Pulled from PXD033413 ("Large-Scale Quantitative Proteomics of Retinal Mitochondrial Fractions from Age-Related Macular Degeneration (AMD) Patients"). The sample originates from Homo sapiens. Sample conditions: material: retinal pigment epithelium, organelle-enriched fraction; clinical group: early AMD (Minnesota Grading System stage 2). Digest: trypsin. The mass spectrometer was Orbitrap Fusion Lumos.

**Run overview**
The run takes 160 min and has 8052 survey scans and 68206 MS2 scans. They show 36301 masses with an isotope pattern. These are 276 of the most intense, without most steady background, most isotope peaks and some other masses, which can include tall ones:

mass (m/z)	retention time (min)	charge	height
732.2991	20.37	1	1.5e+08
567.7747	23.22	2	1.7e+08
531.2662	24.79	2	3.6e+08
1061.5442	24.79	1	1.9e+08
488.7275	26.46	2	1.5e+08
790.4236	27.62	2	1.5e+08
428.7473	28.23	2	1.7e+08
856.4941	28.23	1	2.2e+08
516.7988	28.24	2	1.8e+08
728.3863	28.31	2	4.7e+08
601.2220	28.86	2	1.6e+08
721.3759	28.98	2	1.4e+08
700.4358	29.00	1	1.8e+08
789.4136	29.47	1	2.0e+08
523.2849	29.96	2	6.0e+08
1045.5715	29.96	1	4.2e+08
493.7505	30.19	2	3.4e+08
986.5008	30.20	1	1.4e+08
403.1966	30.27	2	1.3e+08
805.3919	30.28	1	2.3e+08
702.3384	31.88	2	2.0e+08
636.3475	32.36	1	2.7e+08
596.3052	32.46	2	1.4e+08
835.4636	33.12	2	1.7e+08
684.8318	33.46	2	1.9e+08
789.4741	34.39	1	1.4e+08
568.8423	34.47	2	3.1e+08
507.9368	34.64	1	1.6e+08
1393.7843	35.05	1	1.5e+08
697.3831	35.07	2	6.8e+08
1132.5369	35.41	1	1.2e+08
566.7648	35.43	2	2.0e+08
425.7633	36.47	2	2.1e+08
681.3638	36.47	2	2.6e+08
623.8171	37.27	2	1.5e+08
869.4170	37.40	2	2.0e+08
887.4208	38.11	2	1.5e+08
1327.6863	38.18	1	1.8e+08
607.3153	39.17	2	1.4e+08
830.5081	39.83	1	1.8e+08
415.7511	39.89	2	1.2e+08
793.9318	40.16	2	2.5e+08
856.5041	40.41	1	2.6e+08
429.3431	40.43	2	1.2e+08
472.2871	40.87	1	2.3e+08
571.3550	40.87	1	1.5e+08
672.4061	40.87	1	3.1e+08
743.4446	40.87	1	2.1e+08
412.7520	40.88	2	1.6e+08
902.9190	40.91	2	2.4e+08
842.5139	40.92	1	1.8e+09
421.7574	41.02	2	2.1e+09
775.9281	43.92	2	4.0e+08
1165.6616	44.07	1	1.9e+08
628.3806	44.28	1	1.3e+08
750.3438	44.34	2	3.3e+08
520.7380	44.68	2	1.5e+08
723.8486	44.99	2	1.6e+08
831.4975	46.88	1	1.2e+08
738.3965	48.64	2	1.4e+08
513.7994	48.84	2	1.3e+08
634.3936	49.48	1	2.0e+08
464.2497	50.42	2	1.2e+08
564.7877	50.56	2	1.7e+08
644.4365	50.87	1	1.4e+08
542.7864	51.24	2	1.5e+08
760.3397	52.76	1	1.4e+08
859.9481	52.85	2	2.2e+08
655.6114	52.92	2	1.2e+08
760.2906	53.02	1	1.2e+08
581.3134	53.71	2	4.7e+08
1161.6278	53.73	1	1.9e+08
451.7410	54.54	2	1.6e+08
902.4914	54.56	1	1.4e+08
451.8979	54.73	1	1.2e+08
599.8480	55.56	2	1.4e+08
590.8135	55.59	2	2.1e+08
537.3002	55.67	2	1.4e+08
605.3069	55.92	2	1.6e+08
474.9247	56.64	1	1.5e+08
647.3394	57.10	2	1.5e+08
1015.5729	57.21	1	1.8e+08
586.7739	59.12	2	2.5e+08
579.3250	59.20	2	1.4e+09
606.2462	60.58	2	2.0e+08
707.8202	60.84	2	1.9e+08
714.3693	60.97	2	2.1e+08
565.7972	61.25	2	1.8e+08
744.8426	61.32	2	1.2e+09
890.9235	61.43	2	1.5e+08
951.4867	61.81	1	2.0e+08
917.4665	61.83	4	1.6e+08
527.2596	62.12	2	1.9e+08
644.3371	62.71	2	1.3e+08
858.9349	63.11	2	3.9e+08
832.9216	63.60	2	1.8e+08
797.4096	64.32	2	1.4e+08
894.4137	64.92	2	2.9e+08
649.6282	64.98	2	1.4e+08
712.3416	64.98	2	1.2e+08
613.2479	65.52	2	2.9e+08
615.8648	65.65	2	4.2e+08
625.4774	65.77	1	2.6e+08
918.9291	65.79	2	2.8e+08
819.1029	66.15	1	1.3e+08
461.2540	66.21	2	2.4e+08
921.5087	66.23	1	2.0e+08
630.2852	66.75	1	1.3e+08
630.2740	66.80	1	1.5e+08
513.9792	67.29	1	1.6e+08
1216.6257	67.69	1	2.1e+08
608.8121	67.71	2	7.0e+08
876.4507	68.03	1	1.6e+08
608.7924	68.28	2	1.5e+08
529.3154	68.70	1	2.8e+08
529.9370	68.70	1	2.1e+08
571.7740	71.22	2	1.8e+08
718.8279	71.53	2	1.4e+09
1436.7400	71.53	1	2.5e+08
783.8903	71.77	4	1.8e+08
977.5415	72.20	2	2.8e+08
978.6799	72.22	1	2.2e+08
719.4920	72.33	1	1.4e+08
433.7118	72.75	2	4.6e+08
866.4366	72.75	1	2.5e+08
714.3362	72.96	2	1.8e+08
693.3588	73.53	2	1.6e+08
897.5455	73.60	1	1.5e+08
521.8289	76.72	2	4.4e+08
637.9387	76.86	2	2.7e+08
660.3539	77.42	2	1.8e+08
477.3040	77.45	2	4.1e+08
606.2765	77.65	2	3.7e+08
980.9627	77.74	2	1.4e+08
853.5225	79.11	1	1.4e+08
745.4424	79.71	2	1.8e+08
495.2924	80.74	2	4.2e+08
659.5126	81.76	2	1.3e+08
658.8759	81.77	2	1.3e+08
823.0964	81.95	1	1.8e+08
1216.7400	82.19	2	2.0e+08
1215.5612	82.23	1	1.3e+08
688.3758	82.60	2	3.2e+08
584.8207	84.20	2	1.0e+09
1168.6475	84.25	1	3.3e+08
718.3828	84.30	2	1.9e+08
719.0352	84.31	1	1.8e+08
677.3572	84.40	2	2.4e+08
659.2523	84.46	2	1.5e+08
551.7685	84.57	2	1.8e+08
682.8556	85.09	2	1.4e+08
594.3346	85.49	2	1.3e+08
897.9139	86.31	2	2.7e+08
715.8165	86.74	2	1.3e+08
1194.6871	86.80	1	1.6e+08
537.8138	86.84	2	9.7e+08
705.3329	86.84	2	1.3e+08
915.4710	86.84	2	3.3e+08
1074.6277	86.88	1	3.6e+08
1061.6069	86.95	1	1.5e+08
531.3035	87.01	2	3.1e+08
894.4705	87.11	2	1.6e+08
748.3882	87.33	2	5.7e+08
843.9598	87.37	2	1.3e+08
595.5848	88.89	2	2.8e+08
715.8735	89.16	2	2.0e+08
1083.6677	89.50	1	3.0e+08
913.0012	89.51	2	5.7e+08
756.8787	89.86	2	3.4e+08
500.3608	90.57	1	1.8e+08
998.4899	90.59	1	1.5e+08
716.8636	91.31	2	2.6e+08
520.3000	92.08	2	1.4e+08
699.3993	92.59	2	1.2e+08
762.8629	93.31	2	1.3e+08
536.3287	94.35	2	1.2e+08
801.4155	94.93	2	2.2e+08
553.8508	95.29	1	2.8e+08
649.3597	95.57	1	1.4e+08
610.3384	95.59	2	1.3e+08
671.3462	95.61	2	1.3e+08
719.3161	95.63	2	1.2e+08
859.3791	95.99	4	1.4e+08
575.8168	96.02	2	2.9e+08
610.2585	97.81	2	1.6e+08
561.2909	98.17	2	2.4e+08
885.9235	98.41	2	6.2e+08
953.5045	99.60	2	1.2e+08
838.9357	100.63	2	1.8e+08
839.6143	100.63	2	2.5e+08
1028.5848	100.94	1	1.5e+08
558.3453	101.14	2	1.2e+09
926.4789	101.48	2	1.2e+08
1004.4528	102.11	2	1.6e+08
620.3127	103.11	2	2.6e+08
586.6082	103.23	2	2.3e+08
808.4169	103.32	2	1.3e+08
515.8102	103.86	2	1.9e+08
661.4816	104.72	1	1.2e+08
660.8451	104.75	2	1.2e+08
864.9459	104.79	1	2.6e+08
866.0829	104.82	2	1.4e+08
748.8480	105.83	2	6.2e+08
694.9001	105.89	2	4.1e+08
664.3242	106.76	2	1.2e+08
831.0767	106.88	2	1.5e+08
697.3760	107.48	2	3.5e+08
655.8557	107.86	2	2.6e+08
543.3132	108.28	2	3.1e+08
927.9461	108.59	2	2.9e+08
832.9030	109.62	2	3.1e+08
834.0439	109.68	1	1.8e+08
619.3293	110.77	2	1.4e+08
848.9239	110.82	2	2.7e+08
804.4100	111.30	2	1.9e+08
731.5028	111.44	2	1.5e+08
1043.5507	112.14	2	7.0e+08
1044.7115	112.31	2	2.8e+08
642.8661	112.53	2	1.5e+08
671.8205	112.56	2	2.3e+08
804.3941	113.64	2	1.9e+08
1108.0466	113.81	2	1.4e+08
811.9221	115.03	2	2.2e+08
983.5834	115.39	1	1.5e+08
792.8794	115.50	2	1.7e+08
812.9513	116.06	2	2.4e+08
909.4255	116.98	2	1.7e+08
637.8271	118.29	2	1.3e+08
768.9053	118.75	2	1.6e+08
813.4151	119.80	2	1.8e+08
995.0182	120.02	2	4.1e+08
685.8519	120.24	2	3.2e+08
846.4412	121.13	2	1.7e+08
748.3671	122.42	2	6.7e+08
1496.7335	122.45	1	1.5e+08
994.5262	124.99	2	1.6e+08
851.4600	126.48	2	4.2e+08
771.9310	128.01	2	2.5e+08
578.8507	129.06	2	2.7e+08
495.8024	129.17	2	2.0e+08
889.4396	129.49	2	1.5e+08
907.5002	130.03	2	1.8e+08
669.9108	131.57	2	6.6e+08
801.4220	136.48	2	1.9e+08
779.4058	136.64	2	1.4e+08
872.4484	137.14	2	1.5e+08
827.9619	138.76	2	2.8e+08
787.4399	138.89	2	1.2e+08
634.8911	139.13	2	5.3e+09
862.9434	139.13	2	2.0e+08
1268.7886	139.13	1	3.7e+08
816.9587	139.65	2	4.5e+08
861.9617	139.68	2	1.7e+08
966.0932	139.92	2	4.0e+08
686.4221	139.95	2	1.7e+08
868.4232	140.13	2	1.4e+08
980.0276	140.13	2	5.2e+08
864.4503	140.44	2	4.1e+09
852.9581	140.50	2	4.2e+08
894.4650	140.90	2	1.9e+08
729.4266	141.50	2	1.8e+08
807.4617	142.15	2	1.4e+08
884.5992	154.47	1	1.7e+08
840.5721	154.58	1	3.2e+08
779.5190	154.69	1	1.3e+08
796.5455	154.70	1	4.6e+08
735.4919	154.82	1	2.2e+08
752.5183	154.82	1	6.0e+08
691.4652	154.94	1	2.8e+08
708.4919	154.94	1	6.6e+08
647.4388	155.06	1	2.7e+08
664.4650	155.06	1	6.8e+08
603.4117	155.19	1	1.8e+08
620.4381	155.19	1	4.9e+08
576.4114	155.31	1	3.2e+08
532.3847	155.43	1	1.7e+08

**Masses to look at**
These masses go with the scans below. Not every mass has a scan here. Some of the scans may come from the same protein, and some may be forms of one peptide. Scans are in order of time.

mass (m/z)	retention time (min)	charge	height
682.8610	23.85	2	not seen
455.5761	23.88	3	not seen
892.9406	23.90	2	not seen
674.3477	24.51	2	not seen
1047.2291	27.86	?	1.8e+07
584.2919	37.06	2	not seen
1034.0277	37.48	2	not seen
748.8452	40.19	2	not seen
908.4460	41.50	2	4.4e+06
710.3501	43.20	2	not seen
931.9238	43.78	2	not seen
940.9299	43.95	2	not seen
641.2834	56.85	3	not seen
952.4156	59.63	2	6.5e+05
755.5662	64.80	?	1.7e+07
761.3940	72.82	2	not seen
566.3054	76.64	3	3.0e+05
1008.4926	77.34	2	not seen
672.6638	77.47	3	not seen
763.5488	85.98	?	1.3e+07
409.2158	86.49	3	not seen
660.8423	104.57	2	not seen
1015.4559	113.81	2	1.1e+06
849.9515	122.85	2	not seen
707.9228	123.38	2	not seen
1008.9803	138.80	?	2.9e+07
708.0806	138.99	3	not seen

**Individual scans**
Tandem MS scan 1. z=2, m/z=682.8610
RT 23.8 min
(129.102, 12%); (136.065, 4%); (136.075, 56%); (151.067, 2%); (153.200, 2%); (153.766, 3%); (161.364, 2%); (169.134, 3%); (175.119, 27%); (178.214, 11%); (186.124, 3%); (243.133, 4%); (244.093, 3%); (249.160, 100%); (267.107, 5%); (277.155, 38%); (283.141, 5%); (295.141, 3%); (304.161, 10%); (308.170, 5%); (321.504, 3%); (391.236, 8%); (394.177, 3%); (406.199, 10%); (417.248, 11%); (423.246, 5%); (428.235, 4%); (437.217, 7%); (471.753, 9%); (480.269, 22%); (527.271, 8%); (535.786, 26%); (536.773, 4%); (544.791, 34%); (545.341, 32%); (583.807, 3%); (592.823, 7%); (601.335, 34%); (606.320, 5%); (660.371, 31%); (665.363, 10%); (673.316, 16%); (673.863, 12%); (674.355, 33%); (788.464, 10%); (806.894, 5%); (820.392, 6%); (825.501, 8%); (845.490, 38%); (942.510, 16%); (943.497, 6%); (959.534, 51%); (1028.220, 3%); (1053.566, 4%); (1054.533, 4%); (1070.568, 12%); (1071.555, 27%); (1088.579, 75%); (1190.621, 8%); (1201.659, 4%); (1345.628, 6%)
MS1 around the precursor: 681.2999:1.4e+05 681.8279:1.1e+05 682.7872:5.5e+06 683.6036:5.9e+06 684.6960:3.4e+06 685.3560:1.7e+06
Matches: {"YLENGKDKLER": "secure"}
Source protein: HLA class I histocompatibility antigen, B alpha chain (HLA-B, P01889)
Labelled peaks: y1 175.119, y2 304.161, y3 417.248, y4 545.341, y5 660.371, y6 788.464, y7 845.490, y7²⁺ 423.246, y8 959.534, y8²⁺ 480.269, y9 1088.579, y9²⁺ 544.791, y10 1201.659, y10²⁺ 601.335, b2 277.155, b3 406.199, b7 820.392, b10 1190.621, y8-NH3 942.510, y8-NH3²⁺ 471.753, y9-H2O 1070.568, y9-NH3 1071.555, y9-H2O²⁺ 535.786, y10-NH3²⁺ 592.823, a2 249.160, parent-H2O²⁺ 673.863, parent-NH3²⁺ 674.355, internal-GK 186.124, internal-LE 243.133, internal-EN 244.093, immonium Y 136.075

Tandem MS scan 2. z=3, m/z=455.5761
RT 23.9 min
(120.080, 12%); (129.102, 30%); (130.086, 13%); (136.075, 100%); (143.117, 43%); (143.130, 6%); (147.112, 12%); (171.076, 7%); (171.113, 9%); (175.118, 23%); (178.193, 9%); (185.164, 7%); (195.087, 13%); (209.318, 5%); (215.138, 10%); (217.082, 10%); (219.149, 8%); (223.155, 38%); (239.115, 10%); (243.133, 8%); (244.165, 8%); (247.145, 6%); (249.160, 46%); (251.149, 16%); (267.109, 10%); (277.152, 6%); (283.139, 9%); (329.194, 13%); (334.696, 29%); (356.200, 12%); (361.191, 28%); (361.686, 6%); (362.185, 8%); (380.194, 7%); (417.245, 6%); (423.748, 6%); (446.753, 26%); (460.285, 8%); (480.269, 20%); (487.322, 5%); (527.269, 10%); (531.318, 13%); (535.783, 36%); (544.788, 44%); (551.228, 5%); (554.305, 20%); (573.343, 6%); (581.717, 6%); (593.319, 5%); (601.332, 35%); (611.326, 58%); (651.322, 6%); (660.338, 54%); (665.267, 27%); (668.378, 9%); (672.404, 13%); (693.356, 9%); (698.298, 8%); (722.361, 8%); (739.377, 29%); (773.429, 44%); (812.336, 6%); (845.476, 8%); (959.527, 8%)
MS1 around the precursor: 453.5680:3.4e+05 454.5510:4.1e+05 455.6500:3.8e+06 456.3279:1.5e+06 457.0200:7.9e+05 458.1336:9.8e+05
The same neutral mass as scan 1, at another charge and at about the same time. The peaks in common include scan 1's b2, y1, y3, y7, y8, y8²⁺, y9²⁺ and y10²⁺.
Matches: {"YLENGKDKLER": "secure"}
Source protein: HLA class I histocompatibility antigen, B alpha chain (HLA-B, P01889)
Labelled peaks: y1 175.118, y3 417.245, y7 845.476, y8 959.527, y8²⁺ 480.269, y9²⁺ 544.788, y10²⁺ 601.332, b2 277.152, y9-H2O²⁺ 535.783, a2 249.160, immonium Y 136.075

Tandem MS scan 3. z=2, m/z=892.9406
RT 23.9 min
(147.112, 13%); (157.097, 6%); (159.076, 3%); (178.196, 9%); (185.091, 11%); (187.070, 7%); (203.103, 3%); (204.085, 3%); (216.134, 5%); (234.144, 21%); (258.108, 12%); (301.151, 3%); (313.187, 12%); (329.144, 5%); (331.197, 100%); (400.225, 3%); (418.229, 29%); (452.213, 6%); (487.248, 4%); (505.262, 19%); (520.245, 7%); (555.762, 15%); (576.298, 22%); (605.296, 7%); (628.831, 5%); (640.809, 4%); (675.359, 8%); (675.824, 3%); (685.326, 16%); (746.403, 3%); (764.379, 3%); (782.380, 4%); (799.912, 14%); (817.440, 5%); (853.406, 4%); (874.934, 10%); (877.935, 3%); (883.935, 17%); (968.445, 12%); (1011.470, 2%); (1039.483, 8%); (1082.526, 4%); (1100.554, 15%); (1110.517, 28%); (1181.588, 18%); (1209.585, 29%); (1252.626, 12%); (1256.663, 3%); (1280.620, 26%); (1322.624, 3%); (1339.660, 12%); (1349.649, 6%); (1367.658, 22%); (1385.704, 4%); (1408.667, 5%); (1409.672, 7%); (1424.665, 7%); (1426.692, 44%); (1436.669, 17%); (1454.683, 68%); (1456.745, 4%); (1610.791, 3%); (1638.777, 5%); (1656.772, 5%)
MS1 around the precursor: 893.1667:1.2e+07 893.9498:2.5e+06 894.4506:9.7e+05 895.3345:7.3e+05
Matches: {"GEAAAERPGEAAVASSPSK": "secure"}
Source protein: Myristoylated alanine-rich C-kinase substrate (MARCKS, P29966)
Labelled peaks: y1 147.112, y2 234.144, y3 331.197, y4 418.229, y5 505.262, y6 576.298, y7 675.359, y8 746.403, y9 817.440, y12 1100.554, y13 1256.663, y13²⁺ 628.831, y14 1385.704, y15 1456.745, y16²⁺ 764.379, y17²⁺ 799.912, b2 187.070, b3 258.108, b4 329.144, b7 685.326, b8 782.380, b10 968.445, b11 1039.483, b11²⁺ 520.245, b12 1110.517, b12²⁺ 555.762, b13 1209.585, b13²⁺ 605.296, b14 1280.620, b14²⁺ 640.809, b15 1367.658, b16 1454.683, b18 1638.777, y2-H2O 216.134, y3-H2O 313.187, y4-H2O 400.225, y5-H2O 487.248, b15-H2O 1349.649, b15-NH3²⁺ 675.824, b16-H2O 1436.669, a2 159.076, a4 301.151, a12 1082.526, a13 1181.588, a14 1252.626, a15 1339.660, a16 1426.692, parent-H2O²⁺ 883.935, internal-SP-CO 157.097, internal-SP 185.091

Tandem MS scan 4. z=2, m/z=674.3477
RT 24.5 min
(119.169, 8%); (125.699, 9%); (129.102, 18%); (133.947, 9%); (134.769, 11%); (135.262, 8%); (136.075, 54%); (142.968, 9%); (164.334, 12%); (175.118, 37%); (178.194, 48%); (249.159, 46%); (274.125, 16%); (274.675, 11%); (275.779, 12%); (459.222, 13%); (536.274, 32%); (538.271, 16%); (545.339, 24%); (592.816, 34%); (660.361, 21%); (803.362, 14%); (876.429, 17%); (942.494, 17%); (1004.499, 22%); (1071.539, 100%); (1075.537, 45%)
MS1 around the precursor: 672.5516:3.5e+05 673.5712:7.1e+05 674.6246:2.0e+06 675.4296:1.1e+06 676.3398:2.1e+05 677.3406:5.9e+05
Relative to scan 2, the neutral mass is about 17.03 Da lighter. The peaks in common include scan 2's y1. Shifted by that mass, divided by the ion's charge: scan 2's y8 to 942.494, y9²⁺ to 536.274, y10²⁺ to 592.816.
Matches: {"YLEN[Ammonia-loss]GKDKLER": "favoured"}
Source protein: HLA class I histocompatibility antigen, B alpha chain (HLA-B, P01889), if the peptide is right
Labelled peaks: y1 175.118, y4 545.339, y5 660.361, y8 942.494, y9 1071.539, y9²⁺ 536.274, y10²⁺ 592.816, b7 803.362, a2 249.159, immonium Y 136.075

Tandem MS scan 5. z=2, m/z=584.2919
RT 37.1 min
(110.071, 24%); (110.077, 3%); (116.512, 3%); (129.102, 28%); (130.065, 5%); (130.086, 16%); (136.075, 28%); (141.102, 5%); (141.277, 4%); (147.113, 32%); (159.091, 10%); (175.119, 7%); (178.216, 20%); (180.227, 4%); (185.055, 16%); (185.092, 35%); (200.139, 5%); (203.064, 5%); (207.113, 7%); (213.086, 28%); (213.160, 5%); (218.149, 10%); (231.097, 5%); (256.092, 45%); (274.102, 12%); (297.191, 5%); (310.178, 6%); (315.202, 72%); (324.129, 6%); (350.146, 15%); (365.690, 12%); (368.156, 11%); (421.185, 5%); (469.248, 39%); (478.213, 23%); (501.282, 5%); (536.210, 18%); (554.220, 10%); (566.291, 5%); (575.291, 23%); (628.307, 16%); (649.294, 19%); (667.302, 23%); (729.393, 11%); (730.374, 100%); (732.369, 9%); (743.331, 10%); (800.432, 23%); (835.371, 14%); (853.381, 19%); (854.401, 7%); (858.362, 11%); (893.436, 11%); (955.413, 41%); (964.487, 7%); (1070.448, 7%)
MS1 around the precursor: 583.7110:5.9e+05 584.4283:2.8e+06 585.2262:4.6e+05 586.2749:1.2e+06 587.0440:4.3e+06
Matches: {"ETHADLWPAK": "secure"}
Source protein: Coatomer subunit beta' (COPB2, P35606)
Labelled peaks: y1 147.113, y2 218.149, y3 315.202, y4 501.282, y6 729.393, y7 800.432, y8²⁺ 469.248, b2 231.097, b3 368.156, b5 554.220, b6 667.302, b7 853.381, y1-H2O 129.102, y1-NH3 130.086, y2-H2O 200.139, y3-H2O 297.191, b2-H2O 213.086, b3-H2O 350.146, b4-H2O 421.185, b5-H2O 536.210, b6-H2O 649.294, b7-H2O 835.371, parent-H2O²⁺ 575.291, internal-HAD 324.129, immonium H 110.071, immonium W 159.091

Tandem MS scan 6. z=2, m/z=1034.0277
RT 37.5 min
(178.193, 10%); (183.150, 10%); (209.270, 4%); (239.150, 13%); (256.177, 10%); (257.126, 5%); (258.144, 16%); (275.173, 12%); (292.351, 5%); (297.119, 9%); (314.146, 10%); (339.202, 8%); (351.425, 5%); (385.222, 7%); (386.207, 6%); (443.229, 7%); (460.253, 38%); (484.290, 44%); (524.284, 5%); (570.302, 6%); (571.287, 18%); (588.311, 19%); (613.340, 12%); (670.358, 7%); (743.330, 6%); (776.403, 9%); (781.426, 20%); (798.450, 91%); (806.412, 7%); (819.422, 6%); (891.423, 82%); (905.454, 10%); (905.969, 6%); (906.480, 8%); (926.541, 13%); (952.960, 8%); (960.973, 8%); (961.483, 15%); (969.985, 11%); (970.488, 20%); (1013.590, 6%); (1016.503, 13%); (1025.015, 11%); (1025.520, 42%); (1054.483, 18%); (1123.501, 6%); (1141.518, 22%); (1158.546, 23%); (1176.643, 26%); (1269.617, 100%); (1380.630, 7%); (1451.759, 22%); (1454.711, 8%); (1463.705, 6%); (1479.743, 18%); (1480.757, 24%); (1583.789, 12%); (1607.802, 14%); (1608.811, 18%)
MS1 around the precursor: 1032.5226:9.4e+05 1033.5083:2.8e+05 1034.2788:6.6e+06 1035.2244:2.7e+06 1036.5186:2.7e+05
Matches: {"VRIDEYDYSKPIQGQQK": "secure"}
Source protein: Succinate dehydrogenase [ubiquinone] flavoprotein subunit, mitochondrial (SDHA, P31040)
Labelled peaks: y2 275.173, y4 460.253, y5 588.311, y7 798.450, y8 926.541, y9 1013.590, y10 1176.643, y12 1454.711, y13 1583.789, b2 256.177, b4 484.290, b5 613.340, b6 776.403, b7 891.423, b8 1054.483, b9 1141.518, b10 1269.617, b12 1479.743, b13 1607.802, b16²⁺ 960.973, y2-NH3 258.144, y3-H2O 385.222, y3-NH3 386.207, y4-NH3 443.229, y5-NH3 571.287, y7-NH3 781.426, b2-NH3 239.150, b9-H2O 1123.501, a12 1451.759, parent-H2O²⁺ 1025.015, parent-NH3²⁺ 1025.520, internal-QQ 257.126, internal-QGQ 314.146, internal-PIQ 339.202, internal-PIQGQ 524.284, b16²⁺ isotope 961.483, b12 isotope 1480.757, b13 isotope 1608.811

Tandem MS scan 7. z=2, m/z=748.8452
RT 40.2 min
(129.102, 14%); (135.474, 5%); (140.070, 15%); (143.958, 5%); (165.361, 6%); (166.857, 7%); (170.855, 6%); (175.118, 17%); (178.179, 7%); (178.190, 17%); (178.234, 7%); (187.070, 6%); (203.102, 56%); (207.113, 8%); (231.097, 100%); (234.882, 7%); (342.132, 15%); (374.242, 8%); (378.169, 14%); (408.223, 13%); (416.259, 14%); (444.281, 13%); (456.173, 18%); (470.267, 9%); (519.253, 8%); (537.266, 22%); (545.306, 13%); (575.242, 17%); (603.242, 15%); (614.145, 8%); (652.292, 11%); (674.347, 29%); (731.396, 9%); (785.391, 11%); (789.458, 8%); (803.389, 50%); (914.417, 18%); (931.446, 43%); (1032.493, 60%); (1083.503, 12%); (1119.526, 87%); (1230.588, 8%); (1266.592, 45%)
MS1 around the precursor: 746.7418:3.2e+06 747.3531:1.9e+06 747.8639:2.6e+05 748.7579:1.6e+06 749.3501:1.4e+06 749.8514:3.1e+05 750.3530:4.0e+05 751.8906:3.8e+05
Matches: {"TEFSTQEEEQLR": "secure"}
Source protein: Phytanoyl-CoA dioxygenase domain-containing protein 1 (PHYHD1, Q5SRE7)
Labelled peaks: y1 175.118, y3 416.259, y4 545.306, y5 674.347, y6 803.389, y7 931.446, y8 1032.493, y9 1119.526, y10 1266.592, b2 231.097, b3 378.169, y7-NH3 914.417, a2 203.102

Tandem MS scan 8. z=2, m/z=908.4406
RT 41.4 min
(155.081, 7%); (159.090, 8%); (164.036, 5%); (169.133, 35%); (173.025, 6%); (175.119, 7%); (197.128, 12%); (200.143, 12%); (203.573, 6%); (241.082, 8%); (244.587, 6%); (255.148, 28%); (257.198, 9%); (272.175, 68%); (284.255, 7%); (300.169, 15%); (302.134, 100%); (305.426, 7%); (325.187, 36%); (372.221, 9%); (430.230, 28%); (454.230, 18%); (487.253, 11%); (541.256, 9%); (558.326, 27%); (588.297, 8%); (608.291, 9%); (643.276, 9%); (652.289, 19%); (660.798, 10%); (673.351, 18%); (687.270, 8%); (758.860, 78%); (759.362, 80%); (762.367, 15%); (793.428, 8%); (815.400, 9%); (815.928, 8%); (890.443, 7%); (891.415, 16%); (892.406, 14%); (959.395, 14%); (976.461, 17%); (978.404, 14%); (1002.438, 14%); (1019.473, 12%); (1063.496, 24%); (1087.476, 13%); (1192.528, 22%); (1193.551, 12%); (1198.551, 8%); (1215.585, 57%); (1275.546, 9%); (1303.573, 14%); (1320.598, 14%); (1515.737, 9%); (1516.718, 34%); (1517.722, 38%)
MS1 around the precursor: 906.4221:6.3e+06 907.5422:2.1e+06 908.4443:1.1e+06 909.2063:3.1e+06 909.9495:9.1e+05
Matches: {"WLPVQESSTDDKKPGE": "secure"}
Source protein: Signal peptidase complex subunit 1 (SPCS1, Q9Y6A9)
Labelled peaks: y3 302.134, y4 430.230, y5 558.326, y6 673.351, y9 976.461, y10 1063.496, y11 1192.528, y12 1320.598, y12²⁺ 660.798, y14 1516.718, y14²⁺ 758.860, y15²⁺ 815.400, b2 300.169, y12-NH3 1303.573, y12-NH3²⁺ 652.289, a2 272.175, internal-PG 155.081, internal-PV-CO 169.133, internal-PV 197.128, internal-KK 257.198, internal-PVQ 325.187, internal-DKK 372.221, internal-PVQE 454.230, internal-DDKK 487.253, immonium W 159.090, y14²⁺ isotope 759.362, y14 isotope 1517.722

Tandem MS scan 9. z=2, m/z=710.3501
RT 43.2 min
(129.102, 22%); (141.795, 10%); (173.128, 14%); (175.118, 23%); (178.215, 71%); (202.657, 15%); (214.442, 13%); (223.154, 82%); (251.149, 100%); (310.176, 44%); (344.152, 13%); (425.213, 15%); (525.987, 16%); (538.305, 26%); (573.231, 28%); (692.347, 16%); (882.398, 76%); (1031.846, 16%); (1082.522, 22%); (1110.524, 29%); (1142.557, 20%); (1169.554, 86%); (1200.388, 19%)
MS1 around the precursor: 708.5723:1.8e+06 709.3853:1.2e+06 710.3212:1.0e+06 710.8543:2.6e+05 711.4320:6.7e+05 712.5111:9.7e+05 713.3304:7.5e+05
Matches: {"HLSSLPTQMDYK": "probable"}
Source protein: Signal peptidase complex subunit 1 (SPCS1, Q9Y6A9)
Labelled peaks: y2 310.176, y7 882.398, y9 1082.522, y10 1169.554, b2 251.149, b4 425.213, b5 538.305, b10 1110.524, y1-H2O 129.102, a2 223.154, internal-PTQMD 573.231

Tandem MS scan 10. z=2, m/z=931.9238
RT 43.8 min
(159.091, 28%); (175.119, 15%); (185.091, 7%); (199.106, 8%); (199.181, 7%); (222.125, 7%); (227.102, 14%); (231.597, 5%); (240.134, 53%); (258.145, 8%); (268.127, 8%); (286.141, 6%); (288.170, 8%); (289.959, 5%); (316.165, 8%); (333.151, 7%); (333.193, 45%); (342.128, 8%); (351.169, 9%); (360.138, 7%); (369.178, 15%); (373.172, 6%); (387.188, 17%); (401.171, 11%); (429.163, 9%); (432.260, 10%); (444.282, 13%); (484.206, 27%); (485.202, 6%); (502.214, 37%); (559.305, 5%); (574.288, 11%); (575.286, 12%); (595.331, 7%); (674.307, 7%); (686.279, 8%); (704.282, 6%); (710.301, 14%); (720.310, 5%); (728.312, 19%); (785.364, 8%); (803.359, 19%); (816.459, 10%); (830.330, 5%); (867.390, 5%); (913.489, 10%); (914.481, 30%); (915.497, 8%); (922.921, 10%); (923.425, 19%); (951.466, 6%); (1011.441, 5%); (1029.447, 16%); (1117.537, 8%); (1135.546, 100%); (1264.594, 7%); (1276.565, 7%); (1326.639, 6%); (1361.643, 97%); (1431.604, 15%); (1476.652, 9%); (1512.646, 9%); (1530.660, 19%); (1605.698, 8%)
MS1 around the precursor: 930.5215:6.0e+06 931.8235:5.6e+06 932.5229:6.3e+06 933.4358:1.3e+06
Matches: {"EKEDPEPSTD[Dehydrated]GTYVWK": "uncertain", "EKEDPEPST[Dehydrated]DGTYVWK": "outside chance", "EKEDPEPSTDGT[Dehydrated]YVWK": "outside chance"}
These differ only in where the modification sits.
Source protein: Prenylcysteine oxidase 1 (PCYOX1, Q9UHG3)
Labelled peaks for the first candidate: y2 333.193, y3 432.260, y4 595.331, y8 951.466, y10 1135.546, y11 1264.594, y12 1361.643, y13 1476.652, y14 1605.698, y14²⁺ 803.359, b2 258.145, b3 387.188, b4 502.214, b6 728.312, b13 1431.604, b14 1530.660, y2-NH3 316.165, y10-H2O 1117.537, b2-H2O 240.134, b3-H2O 369.178, b4-H2O 484.206, b6-H2O 710.301, b14-H2O 1512.646, parent-H2O²⁺ 922.921, parent-NH3²⁺ 923.425, internal-PS 185.091, internal-PE-CO 199.106, internal-PE 227.102, internal-PST-H2O 268.127, internal-PST 286.141, internal-EDP 342.128, internal-KED 373.172, immonium W 159.091

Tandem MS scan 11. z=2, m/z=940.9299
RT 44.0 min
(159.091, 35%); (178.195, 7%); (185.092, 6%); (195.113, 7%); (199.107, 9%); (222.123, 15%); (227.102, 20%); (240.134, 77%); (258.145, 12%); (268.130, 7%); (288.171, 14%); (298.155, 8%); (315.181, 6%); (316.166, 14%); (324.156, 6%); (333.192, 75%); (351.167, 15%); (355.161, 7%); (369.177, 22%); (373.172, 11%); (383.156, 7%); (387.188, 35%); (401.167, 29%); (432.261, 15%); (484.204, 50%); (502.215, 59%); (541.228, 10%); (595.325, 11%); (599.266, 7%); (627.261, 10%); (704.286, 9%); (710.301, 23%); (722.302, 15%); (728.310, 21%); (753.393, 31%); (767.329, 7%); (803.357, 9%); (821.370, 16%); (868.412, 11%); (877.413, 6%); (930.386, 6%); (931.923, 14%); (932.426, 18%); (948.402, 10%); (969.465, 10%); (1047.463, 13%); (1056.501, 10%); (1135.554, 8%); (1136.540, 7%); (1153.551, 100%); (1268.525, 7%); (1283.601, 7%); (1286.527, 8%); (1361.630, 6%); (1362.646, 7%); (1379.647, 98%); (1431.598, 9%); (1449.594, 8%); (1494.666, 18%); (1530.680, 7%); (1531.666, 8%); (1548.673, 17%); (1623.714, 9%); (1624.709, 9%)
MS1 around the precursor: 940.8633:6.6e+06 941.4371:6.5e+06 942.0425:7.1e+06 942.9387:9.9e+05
Matches: {"EKEDPEPSTDGTYVWK": "secure"}
Source protein: Prenylcysteine oxidase 1 (PCYOX1, Q9UHG3)
Labelled peaks: y2 333.192, y3 432.261, y4 595.325, y6 753.393, y7 868.412, y8 969.465, y9 1056.501, y10 1153.551, y12 1379.647, y13 1494.666, y14 1623.714, b2 258.145, b3 387.188, b4 502.215, b5 599.266, b6 728.310, b12 1286.527, b13 1449.594, b14 1548.673, y2-H2O 315.181, y2-NH3 316.166, y10-H2O 1135.554, y10-NH3 1136.540, y12-H2O 1361.630, y14-H2O²⁺ 803.357, b2-H2O 240.134, b3-H2O 369.177, b4-H2O 484.204, b6-H2O 710.301, b12-H2O 1268.525, b13-H2O 1431.598, parent-H2O²⁺ 931.923, parent-NH3²⁺ 932.426, internal-PS 185.092, internal-PE-CO 199.107, internal-PE 227.102, internal-PEP 324.156, internal-KED-H2O 355.161, internal-KED 373.172, internal-PSTD 401.167, internal-PEPSTD 627.261, immonium W 159.091, y14 isotope 1624.709

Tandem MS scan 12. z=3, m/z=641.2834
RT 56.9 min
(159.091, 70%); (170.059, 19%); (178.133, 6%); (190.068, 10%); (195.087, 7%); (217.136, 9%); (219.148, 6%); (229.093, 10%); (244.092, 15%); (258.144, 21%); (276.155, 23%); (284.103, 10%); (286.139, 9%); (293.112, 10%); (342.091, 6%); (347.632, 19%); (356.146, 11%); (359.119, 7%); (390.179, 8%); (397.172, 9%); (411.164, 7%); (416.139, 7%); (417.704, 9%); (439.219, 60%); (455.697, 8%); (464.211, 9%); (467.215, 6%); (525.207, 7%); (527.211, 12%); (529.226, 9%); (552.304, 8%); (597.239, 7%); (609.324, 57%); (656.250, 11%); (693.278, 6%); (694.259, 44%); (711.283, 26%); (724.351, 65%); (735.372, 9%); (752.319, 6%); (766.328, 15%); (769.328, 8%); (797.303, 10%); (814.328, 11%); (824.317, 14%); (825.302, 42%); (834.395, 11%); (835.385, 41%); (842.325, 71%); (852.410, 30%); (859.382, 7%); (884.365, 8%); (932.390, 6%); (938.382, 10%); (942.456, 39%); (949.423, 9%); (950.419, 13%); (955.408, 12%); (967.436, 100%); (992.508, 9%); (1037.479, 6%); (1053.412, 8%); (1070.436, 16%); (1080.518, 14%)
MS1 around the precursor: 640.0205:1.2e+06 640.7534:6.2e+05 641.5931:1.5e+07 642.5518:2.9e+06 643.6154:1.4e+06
Matches: {"WNGHTDMIDQDGLYEK": "secure"}
Source protein: Prenylcysteine oxidase 1 (PCYOX1, Q9UHG3)
Labelled peaks: y2 276.155, y3 439.219, y4 552.304, y5 609.324, y6 724.351, y7 852.410, y8 967.436, y9 1080.518, b6 711.283, b6²⁺ 356.146, b7 842.325, b8 955.408, b9 1070.436, y2-H2O 258.144, y7-H2O 834.395, y7-NH3 835.385, y7-H2O²⁺ 417.704, y8-H2O 949.423, y8-NH3 950.419, y15-H2O²⁺ 859.382, b2-NH3 284.103, b6-H2O 693.278, b6-NH3 694.259, b6-NH3²⁺ 347.632, b7-H2O 824.317, b7-NH3 825.302, b8-NH3 938.382, b9-NH3 1053.412, b9-NH3²⁺ 527.211, a7 814.328, internal-GH 195.087, internal-DQ 244.092, internal-DGL 286.139, internal-YE 293.112, internal-DQD 359.119, internal-GHTD 411.164, internal-DQDG 416.139, immonium W 159.091

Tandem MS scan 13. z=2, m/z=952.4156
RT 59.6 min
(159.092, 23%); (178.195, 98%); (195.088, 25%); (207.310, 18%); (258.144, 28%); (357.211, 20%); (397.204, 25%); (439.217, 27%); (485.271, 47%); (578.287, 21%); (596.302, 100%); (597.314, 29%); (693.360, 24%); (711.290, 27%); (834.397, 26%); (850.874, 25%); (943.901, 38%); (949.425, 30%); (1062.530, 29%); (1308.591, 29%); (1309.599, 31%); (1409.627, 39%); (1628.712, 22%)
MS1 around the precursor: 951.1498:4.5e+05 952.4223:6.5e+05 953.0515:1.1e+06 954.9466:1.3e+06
Matches: {"WNGHTDMIDQD[Dehydrated]GLYEK": "outside chance", "WNGHTDMID[Dehydrated]QDGLYEK": "outside chance"}
These differ only in where the modification sits.
Source protein: Prenylcysteine oxidase 1 (PCYOX1, Q9UHG3), if the peptide is right
Labelled peaks for the first candidate: y3 439.217, y7 834.397, y8 949.425, y9 1062.530, y11 1308.591, y12 1409.627, b6 711.290, y2-H2O 258.144, y15-NH3²⁺ 850.874, parent-NH3²⁺ 943.901, internal-GH 195.088, immonium W 159.092, y11 isotope 1309.599

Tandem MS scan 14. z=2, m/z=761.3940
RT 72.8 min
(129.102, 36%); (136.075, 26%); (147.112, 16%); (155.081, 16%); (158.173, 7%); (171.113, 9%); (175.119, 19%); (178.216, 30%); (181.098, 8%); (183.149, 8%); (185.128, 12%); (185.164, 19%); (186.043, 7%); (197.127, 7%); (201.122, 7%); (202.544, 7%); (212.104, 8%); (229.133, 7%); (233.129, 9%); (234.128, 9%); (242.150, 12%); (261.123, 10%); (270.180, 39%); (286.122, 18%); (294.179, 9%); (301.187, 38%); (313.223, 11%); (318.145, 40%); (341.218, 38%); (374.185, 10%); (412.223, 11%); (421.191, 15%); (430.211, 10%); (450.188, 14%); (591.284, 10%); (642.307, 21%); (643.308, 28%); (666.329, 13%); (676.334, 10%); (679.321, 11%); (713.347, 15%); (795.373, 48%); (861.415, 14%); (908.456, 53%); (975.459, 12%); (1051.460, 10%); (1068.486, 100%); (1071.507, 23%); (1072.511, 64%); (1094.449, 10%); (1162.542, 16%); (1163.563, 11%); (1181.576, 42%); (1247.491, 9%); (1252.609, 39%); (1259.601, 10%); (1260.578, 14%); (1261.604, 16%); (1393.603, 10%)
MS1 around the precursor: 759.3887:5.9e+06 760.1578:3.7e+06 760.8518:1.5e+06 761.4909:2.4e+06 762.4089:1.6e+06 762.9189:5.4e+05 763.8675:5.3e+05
Matches: {"GVIALC[Carbamidomethyl]IED[Dehydrated]GSIHR": "uncertain", "GVIALC[Carbamidomethyl]IEDGS[Dehydrated]IHR": "outside chance"}
These differ only in where the modification sits.
Source protein: Succinate dehydrogenase [ubiquinone] flavoprotein subunit, mitochondrial (SDHA, P31040)
Labelled peaks for the first candidate: y1 175.119, y6 666.329, y7 795.373, y8 908.456, y9 1068.486, y10 1181.576, y10²⁺ 591.284, y11 1252.609, b3 270.180, b4 341.218, y9-NH3 1051.460, y10-H2O 1163.563, a2 129.102, a4 313.223

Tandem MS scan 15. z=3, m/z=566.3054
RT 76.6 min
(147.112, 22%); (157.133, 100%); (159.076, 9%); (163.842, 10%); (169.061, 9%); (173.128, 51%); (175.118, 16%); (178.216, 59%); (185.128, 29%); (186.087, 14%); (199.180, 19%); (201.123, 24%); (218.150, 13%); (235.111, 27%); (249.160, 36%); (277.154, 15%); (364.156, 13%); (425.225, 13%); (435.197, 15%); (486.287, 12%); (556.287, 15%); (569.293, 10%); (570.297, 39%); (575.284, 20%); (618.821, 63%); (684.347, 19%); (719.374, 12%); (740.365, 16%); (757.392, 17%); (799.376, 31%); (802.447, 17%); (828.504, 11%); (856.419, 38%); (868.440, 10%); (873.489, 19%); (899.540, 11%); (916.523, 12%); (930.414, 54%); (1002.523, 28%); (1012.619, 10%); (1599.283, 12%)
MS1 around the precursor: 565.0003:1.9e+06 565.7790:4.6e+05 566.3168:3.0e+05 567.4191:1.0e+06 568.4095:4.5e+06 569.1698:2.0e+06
Matches: {"AILYPHEAPSWTLAK": "secure"}
Source protein: Transient receptor potential cation channel subfamily M member 7 (TRPM7, Q96QT4)
Labelled peaks: y1 147.112, y2 218.150, y7 802.447, y8 873.489, y9 1002.523, y10²⁺ 570.297, y11²⁺ 618.821, b2 185.128, y2-NH3 201.123, a2 157.133, internal-PHEA 435.197

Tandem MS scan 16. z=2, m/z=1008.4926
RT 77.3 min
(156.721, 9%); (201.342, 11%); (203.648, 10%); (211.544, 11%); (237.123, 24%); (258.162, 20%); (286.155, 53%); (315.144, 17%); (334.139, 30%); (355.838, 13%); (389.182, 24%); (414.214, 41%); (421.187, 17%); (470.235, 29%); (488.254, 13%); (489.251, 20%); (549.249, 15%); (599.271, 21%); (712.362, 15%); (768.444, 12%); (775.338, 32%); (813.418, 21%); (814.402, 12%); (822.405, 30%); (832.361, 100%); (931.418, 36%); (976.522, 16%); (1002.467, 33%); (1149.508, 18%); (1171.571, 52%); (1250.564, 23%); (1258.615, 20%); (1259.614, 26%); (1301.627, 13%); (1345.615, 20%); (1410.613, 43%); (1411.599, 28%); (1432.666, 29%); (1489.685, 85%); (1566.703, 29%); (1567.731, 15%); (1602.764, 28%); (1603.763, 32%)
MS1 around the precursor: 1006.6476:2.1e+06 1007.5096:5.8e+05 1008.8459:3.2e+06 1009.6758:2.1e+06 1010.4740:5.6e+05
Matches: {"VWQLGSSSPNFTLEGHEK": "secure"}
Source protein: Coatomer subunit beta' (COPB2, P35606)
Labelled peaks: y4 470.235, y5 599.271, y6 712.362, y7 813.418, y10 1171.571, y11 1258.615, y12 1345.615, y13 1432.666, y14 1489.685, y15 1602.764, b2 286.155, b3 414.214, b15 1603.763, a2 258.162, internal-WQ 315.144, y11 isotope 1259.614
Probably co-isolated: TYSVGVC[Carbamidomethyl]TFAVGPEQGGC[Carbamidomethyl]K (2+, m/z 1008.96): y4 421.187, y7 775.338, y8 832.361, y10 1002.467, y13 1410.613, y15 1566.703

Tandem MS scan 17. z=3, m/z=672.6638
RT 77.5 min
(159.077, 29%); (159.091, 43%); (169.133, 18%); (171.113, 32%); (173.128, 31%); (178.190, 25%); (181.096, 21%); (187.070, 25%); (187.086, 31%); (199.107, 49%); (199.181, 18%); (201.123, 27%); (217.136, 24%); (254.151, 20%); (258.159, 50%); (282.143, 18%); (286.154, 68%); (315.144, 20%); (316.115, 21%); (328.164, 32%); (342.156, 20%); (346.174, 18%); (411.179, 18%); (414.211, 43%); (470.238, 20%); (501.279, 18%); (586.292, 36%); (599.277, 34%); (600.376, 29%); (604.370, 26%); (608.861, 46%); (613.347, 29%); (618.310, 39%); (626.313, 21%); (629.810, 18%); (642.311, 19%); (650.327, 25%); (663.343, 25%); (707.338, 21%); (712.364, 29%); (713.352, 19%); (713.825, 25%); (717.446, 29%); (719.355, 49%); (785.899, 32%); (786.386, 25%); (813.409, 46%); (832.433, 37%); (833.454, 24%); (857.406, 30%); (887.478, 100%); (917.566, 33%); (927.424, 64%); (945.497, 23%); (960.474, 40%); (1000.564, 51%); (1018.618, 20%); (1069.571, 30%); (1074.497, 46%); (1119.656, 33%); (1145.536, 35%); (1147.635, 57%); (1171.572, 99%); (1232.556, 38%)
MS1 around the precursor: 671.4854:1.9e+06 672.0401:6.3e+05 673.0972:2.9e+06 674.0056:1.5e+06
The same neutral mass as scan 16, at another charge and at about the same time. Recurring here: that scan's b2, b3, y4, y5, y6, y7 and y10.
Matches: {"VWQLGSSSPNFTLEGHEK": "secure"}
Source protein: Coatomer subunit beta' (COPB2, P35606)
Labelled peaks: y4 470.238, y5 599.277, y6 712.364, y7 813.409, y8 960.474, y10 1171.572, y10²⁺ 586.292, y11²⁺ 629.810, b2 286.154, b3 414.211, y16-NH3²⁺ 857.406, a2 258.159, immonium W 159.091
Probably co-isolated: ISAFGYLEC[Carbamidomethyl]SAK (2+, m/z 673.33): b2 201.123, y6 707.338, y8 927.424, y9 1074.497, y10 1145.536, y11 1232.556

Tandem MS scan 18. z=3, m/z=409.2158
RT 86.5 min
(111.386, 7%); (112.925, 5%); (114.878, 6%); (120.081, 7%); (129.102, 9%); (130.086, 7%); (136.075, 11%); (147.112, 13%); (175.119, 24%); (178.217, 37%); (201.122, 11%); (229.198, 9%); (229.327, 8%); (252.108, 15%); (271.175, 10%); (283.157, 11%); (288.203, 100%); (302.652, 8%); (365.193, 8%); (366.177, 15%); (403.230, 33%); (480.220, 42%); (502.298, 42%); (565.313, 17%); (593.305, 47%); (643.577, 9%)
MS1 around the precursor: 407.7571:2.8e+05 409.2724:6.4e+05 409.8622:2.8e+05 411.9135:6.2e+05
Matches: {"DLHNLMVDLR": "secure"}
Source protein: Mitochondrial potassium channel (CCDC51, Q96ER9)
Labelled peaks: y1 175.119, y2 288.203, y3 403.230, y4 502.298, b3 366.177, b4 480.220, b5 593.305, y2-NH3 271.175, a2 201.122, a5 565.313, internal-HN 252.108, internal-LHN 365.193

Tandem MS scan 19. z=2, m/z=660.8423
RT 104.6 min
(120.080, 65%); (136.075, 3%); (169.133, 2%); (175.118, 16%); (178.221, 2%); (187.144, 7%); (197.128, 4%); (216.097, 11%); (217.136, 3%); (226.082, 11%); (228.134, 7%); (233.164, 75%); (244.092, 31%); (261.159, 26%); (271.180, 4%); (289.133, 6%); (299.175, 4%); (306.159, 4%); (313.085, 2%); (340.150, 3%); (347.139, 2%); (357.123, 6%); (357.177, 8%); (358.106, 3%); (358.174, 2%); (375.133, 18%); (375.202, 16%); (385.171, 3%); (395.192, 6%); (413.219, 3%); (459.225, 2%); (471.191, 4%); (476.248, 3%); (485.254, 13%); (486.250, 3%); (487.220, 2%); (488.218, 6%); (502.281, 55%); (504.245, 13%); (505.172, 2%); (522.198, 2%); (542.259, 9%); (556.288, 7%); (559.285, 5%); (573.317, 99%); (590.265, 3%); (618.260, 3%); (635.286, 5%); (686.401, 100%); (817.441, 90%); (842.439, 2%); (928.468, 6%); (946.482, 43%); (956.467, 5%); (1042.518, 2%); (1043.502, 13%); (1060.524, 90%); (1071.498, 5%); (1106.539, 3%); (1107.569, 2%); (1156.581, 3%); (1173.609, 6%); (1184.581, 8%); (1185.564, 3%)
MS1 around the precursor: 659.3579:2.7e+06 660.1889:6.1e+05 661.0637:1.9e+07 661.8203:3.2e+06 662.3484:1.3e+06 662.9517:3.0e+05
Matches: {"FLNEMIAPVMR": "secure"}
Source protein: Prenylcysteine oxidase 1 (PCYOX1, Q9UHG3)
Labelled peaks: y1 175.118, y2 306.159, y4 502.281, y5 573.317, y6 686.401, y7 817.441, y8 946.482, y9 1060.524, y10 1173.609, b2 261.159, b3 375.202, b4 504.245, b5 635.286, y2-NH3 289.133, y4-NH3 485.254, y5-NH3 556.288, y8-H2O 928.468, y9-H2O 1042.518, y9-NH3 1043.502, y10-NH3 1156.581, b3-NH3 358.174, b4-NH3 487.220, b5-NH3 618.260, a2 233.164, a4 476.248, internal-PV-CO 169.133, internal-PV 197.128, internal-NE-CO 216.097, internal-NE-H2O 226.082, internal-LN 228.134, internal-NE 244.092, internal-NEM-H2O 357.123, internal-LNE 357.177, internal-NEM 375.133, internal-MIAP 413.219, internal-LNEM 488.218, immonium F 120.080

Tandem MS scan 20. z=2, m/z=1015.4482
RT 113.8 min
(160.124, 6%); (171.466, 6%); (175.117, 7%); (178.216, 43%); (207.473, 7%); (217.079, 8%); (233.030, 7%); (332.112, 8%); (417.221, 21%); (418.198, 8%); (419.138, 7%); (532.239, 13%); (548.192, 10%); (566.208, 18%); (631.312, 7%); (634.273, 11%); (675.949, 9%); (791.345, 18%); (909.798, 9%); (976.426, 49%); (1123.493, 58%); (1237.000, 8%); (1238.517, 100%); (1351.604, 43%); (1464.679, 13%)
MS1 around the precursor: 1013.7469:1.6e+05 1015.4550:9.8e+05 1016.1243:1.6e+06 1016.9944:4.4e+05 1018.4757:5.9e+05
Matches: {"FSDTDLLDFGQC[Carbamidomethyl]VDQNR": "secure"}
Source protein: N-acetylneuraminate lyase (NPL, Q9BXD5)
Labelled peaks: y1 175.117, y3 417.221, y4 532.239, y5 631.312, y6 791.345, y8 976.426, y9 1123.493, y10 1238.517, y11 1351.604, y12 1464.679, b5 566.208, b5-H2O 548.192, internal-SDTD 419.138

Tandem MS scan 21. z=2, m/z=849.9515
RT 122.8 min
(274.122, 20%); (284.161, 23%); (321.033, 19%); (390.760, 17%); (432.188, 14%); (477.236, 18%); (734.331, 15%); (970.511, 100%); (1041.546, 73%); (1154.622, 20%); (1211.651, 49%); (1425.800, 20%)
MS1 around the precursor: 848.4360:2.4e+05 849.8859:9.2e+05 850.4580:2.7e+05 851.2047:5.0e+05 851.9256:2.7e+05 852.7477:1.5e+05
Matches: {"IC[Carbamidomethyl]TIGIAPWGVIENR": "probable"}
Source protein: Transient receptor potential cation channel subfamily M member 7 (TRPM7, Q96QT4)
Labelled peaks: y8 970.511, y9 1041.546, y10 1154.622, y11 1211.651, b2 274.122, internal-C[Carbamidomethyl]TIG 432.188

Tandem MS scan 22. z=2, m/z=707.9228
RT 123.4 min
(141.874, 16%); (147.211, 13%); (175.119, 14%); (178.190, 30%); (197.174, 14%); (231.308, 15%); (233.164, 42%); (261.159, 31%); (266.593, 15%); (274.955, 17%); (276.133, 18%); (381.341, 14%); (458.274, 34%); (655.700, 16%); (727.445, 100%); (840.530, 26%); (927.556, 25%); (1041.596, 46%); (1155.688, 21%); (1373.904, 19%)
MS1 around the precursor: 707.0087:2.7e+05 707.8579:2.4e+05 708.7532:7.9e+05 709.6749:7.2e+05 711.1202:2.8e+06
Matches: {"LFINSIGIVPSVR": "secure"}
Source protein: Prenylcysteine oxidase 1 (PCYOX1, Q9UHG3)
Labelled peaks: y1 175.119, y4 458.274, y7 727.445, y8 840.530, y9 927.556, y10 1041.596, b2 261.159, a2 233.164

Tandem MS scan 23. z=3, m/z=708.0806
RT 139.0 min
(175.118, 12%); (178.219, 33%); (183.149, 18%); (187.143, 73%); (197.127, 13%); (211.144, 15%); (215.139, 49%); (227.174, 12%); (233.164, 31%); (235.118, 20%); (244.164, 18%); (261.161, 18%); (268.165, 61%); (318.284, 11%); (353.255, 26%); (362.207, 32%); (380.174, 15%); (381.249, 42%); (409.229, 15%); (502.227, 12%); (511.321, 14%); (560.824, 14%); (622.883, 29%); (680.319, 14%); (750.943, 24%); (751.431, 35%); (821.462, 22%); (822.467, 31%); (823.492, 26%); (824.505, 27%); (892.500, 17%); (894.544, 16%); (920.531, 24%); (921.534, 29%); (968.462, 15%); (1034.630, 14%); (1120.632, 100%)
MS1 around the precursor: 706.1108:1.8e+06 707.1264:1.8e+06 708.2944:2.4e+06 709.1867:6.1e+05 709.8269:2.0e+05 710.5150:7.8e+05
Matches: {"TLFIFPGLLPEAPSKPGLPK": "probable"}
Source protein: Protein GPR108 (GPR108, Q9NPR9)
Labelled peaks: y2 244.164, y5 511.321, y8 823.492, y9 894.544, y11 1120.632, y11²⁺ 560.824, y15²⁺ 750.943, b2 215.139, b3 362.207, b2-H2O 197.127, a2 187.143, internal-PGL 268.165, internal-PGLL 381.249

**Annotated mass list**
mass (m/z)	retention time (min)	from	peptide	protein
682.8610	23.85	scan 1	YLENGKDKLER	HLA-B
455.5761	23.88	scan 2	YLENGKDKLER	HLA-B
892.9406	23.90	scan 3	GEAAAERPGEAAVASSPSK	MARCKS
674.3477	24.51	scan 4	YLEN[Ammonia-loss]GKDKLER (uncertain)	HLA-B, if the peptide is right
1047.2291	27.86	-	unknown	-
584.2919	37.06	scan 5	ETHADLWPAK	COPB2
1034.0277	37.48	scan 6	VRIDEYDYSKPIQGQQK	SDHA
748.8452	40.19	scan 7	TEFSTQEEEQLR	PHYHD1
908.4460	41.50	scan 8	WLPVQESSTDDKKPGE	SPCS1
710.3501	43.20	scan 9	HLSSLPTQMDYK	SPCS1
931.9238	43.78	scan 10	EKEDPEPSTD[Dehydrated]GTYVWK (site uncertain)	PCYOX1
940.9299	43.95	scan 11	EKEDPEPSTDGTYVWK	PCYOX1
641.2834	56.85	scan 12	WNGHTDMIDQDGLYEK	PCYOX1
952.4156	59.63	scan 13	WNGHTDMIDQD[Dehydrated]GLYEK (only a guess)	PCYOX1, if the peptide is right
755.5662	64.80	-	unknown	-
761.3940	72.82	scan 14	GVIALC[Carbamidomethyl]IED[Dehydrated]GSIHR (site uncertain)	SDHA
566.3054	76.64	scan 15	AILYPHEAPSWTLAK	TRPM7
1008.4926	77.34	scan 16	VWQLGSSSPNFTLEGHEK	COPB2
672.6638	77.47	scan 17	VWQLGSSSPNFTLEGHEK	COPB2
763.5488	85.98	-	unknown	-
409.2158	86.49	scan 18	DLHNLMVDLR	CCDC51
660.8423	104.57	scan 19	FLNEMIAPVMR	PCYOX1
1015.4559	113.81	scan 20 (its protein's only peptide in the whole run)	FSDTDLLDFGQC[Carbamidomethyl]VDQNR	NPL (rests on one peptide)
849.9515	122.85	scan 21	IC[Carbamidomethyl]TIGIAPWGVIENR	TRPM7
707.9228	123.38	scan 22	LFINSIGIVPSVR	PCYOX1
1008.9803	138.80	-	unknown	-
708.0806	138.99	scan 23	TLFIFPGLLPEAPSKPGLPK	GPR108

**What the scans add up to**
- Scans 5, 16 and 17: 2 peptides of Coatomer subunit beta' (COPB2, P35606). These scans cover residues 169-186 and 813-822 of its 906 residues.
- Scans 6 and 14: 2 peptides of Succinate dehydrogenase [ubiquinone] flavoprotein subunit, mitochondrial (SDHA, P31040). These scans cover residues 233-246 and 599-615 of its 664 residues.
- Scans 8 and 9: 2 peptides of Signal peptidase complex subunit 1 (SPCS1, Q9Y6A9). These scans cover residues 71-82 and 144-159 of its 169 residues.
- Scans 10, 11, 12, 19 and 22: 4 peptides of Prenylcysteine oxidase 1 (PCYOX1, Q9UHG3). These scans cover residues 212-222, 378-406 and 485-500 of its 505 residues. Scan 13 may belong here too.
- Scans 15 and 21: 2 peptides of Transient receptor potential cation channel subfamily M member 7 (TRPM7, Q96QT4). These scans cover residues 199-213 and 1020-1034 of its 1865 residues.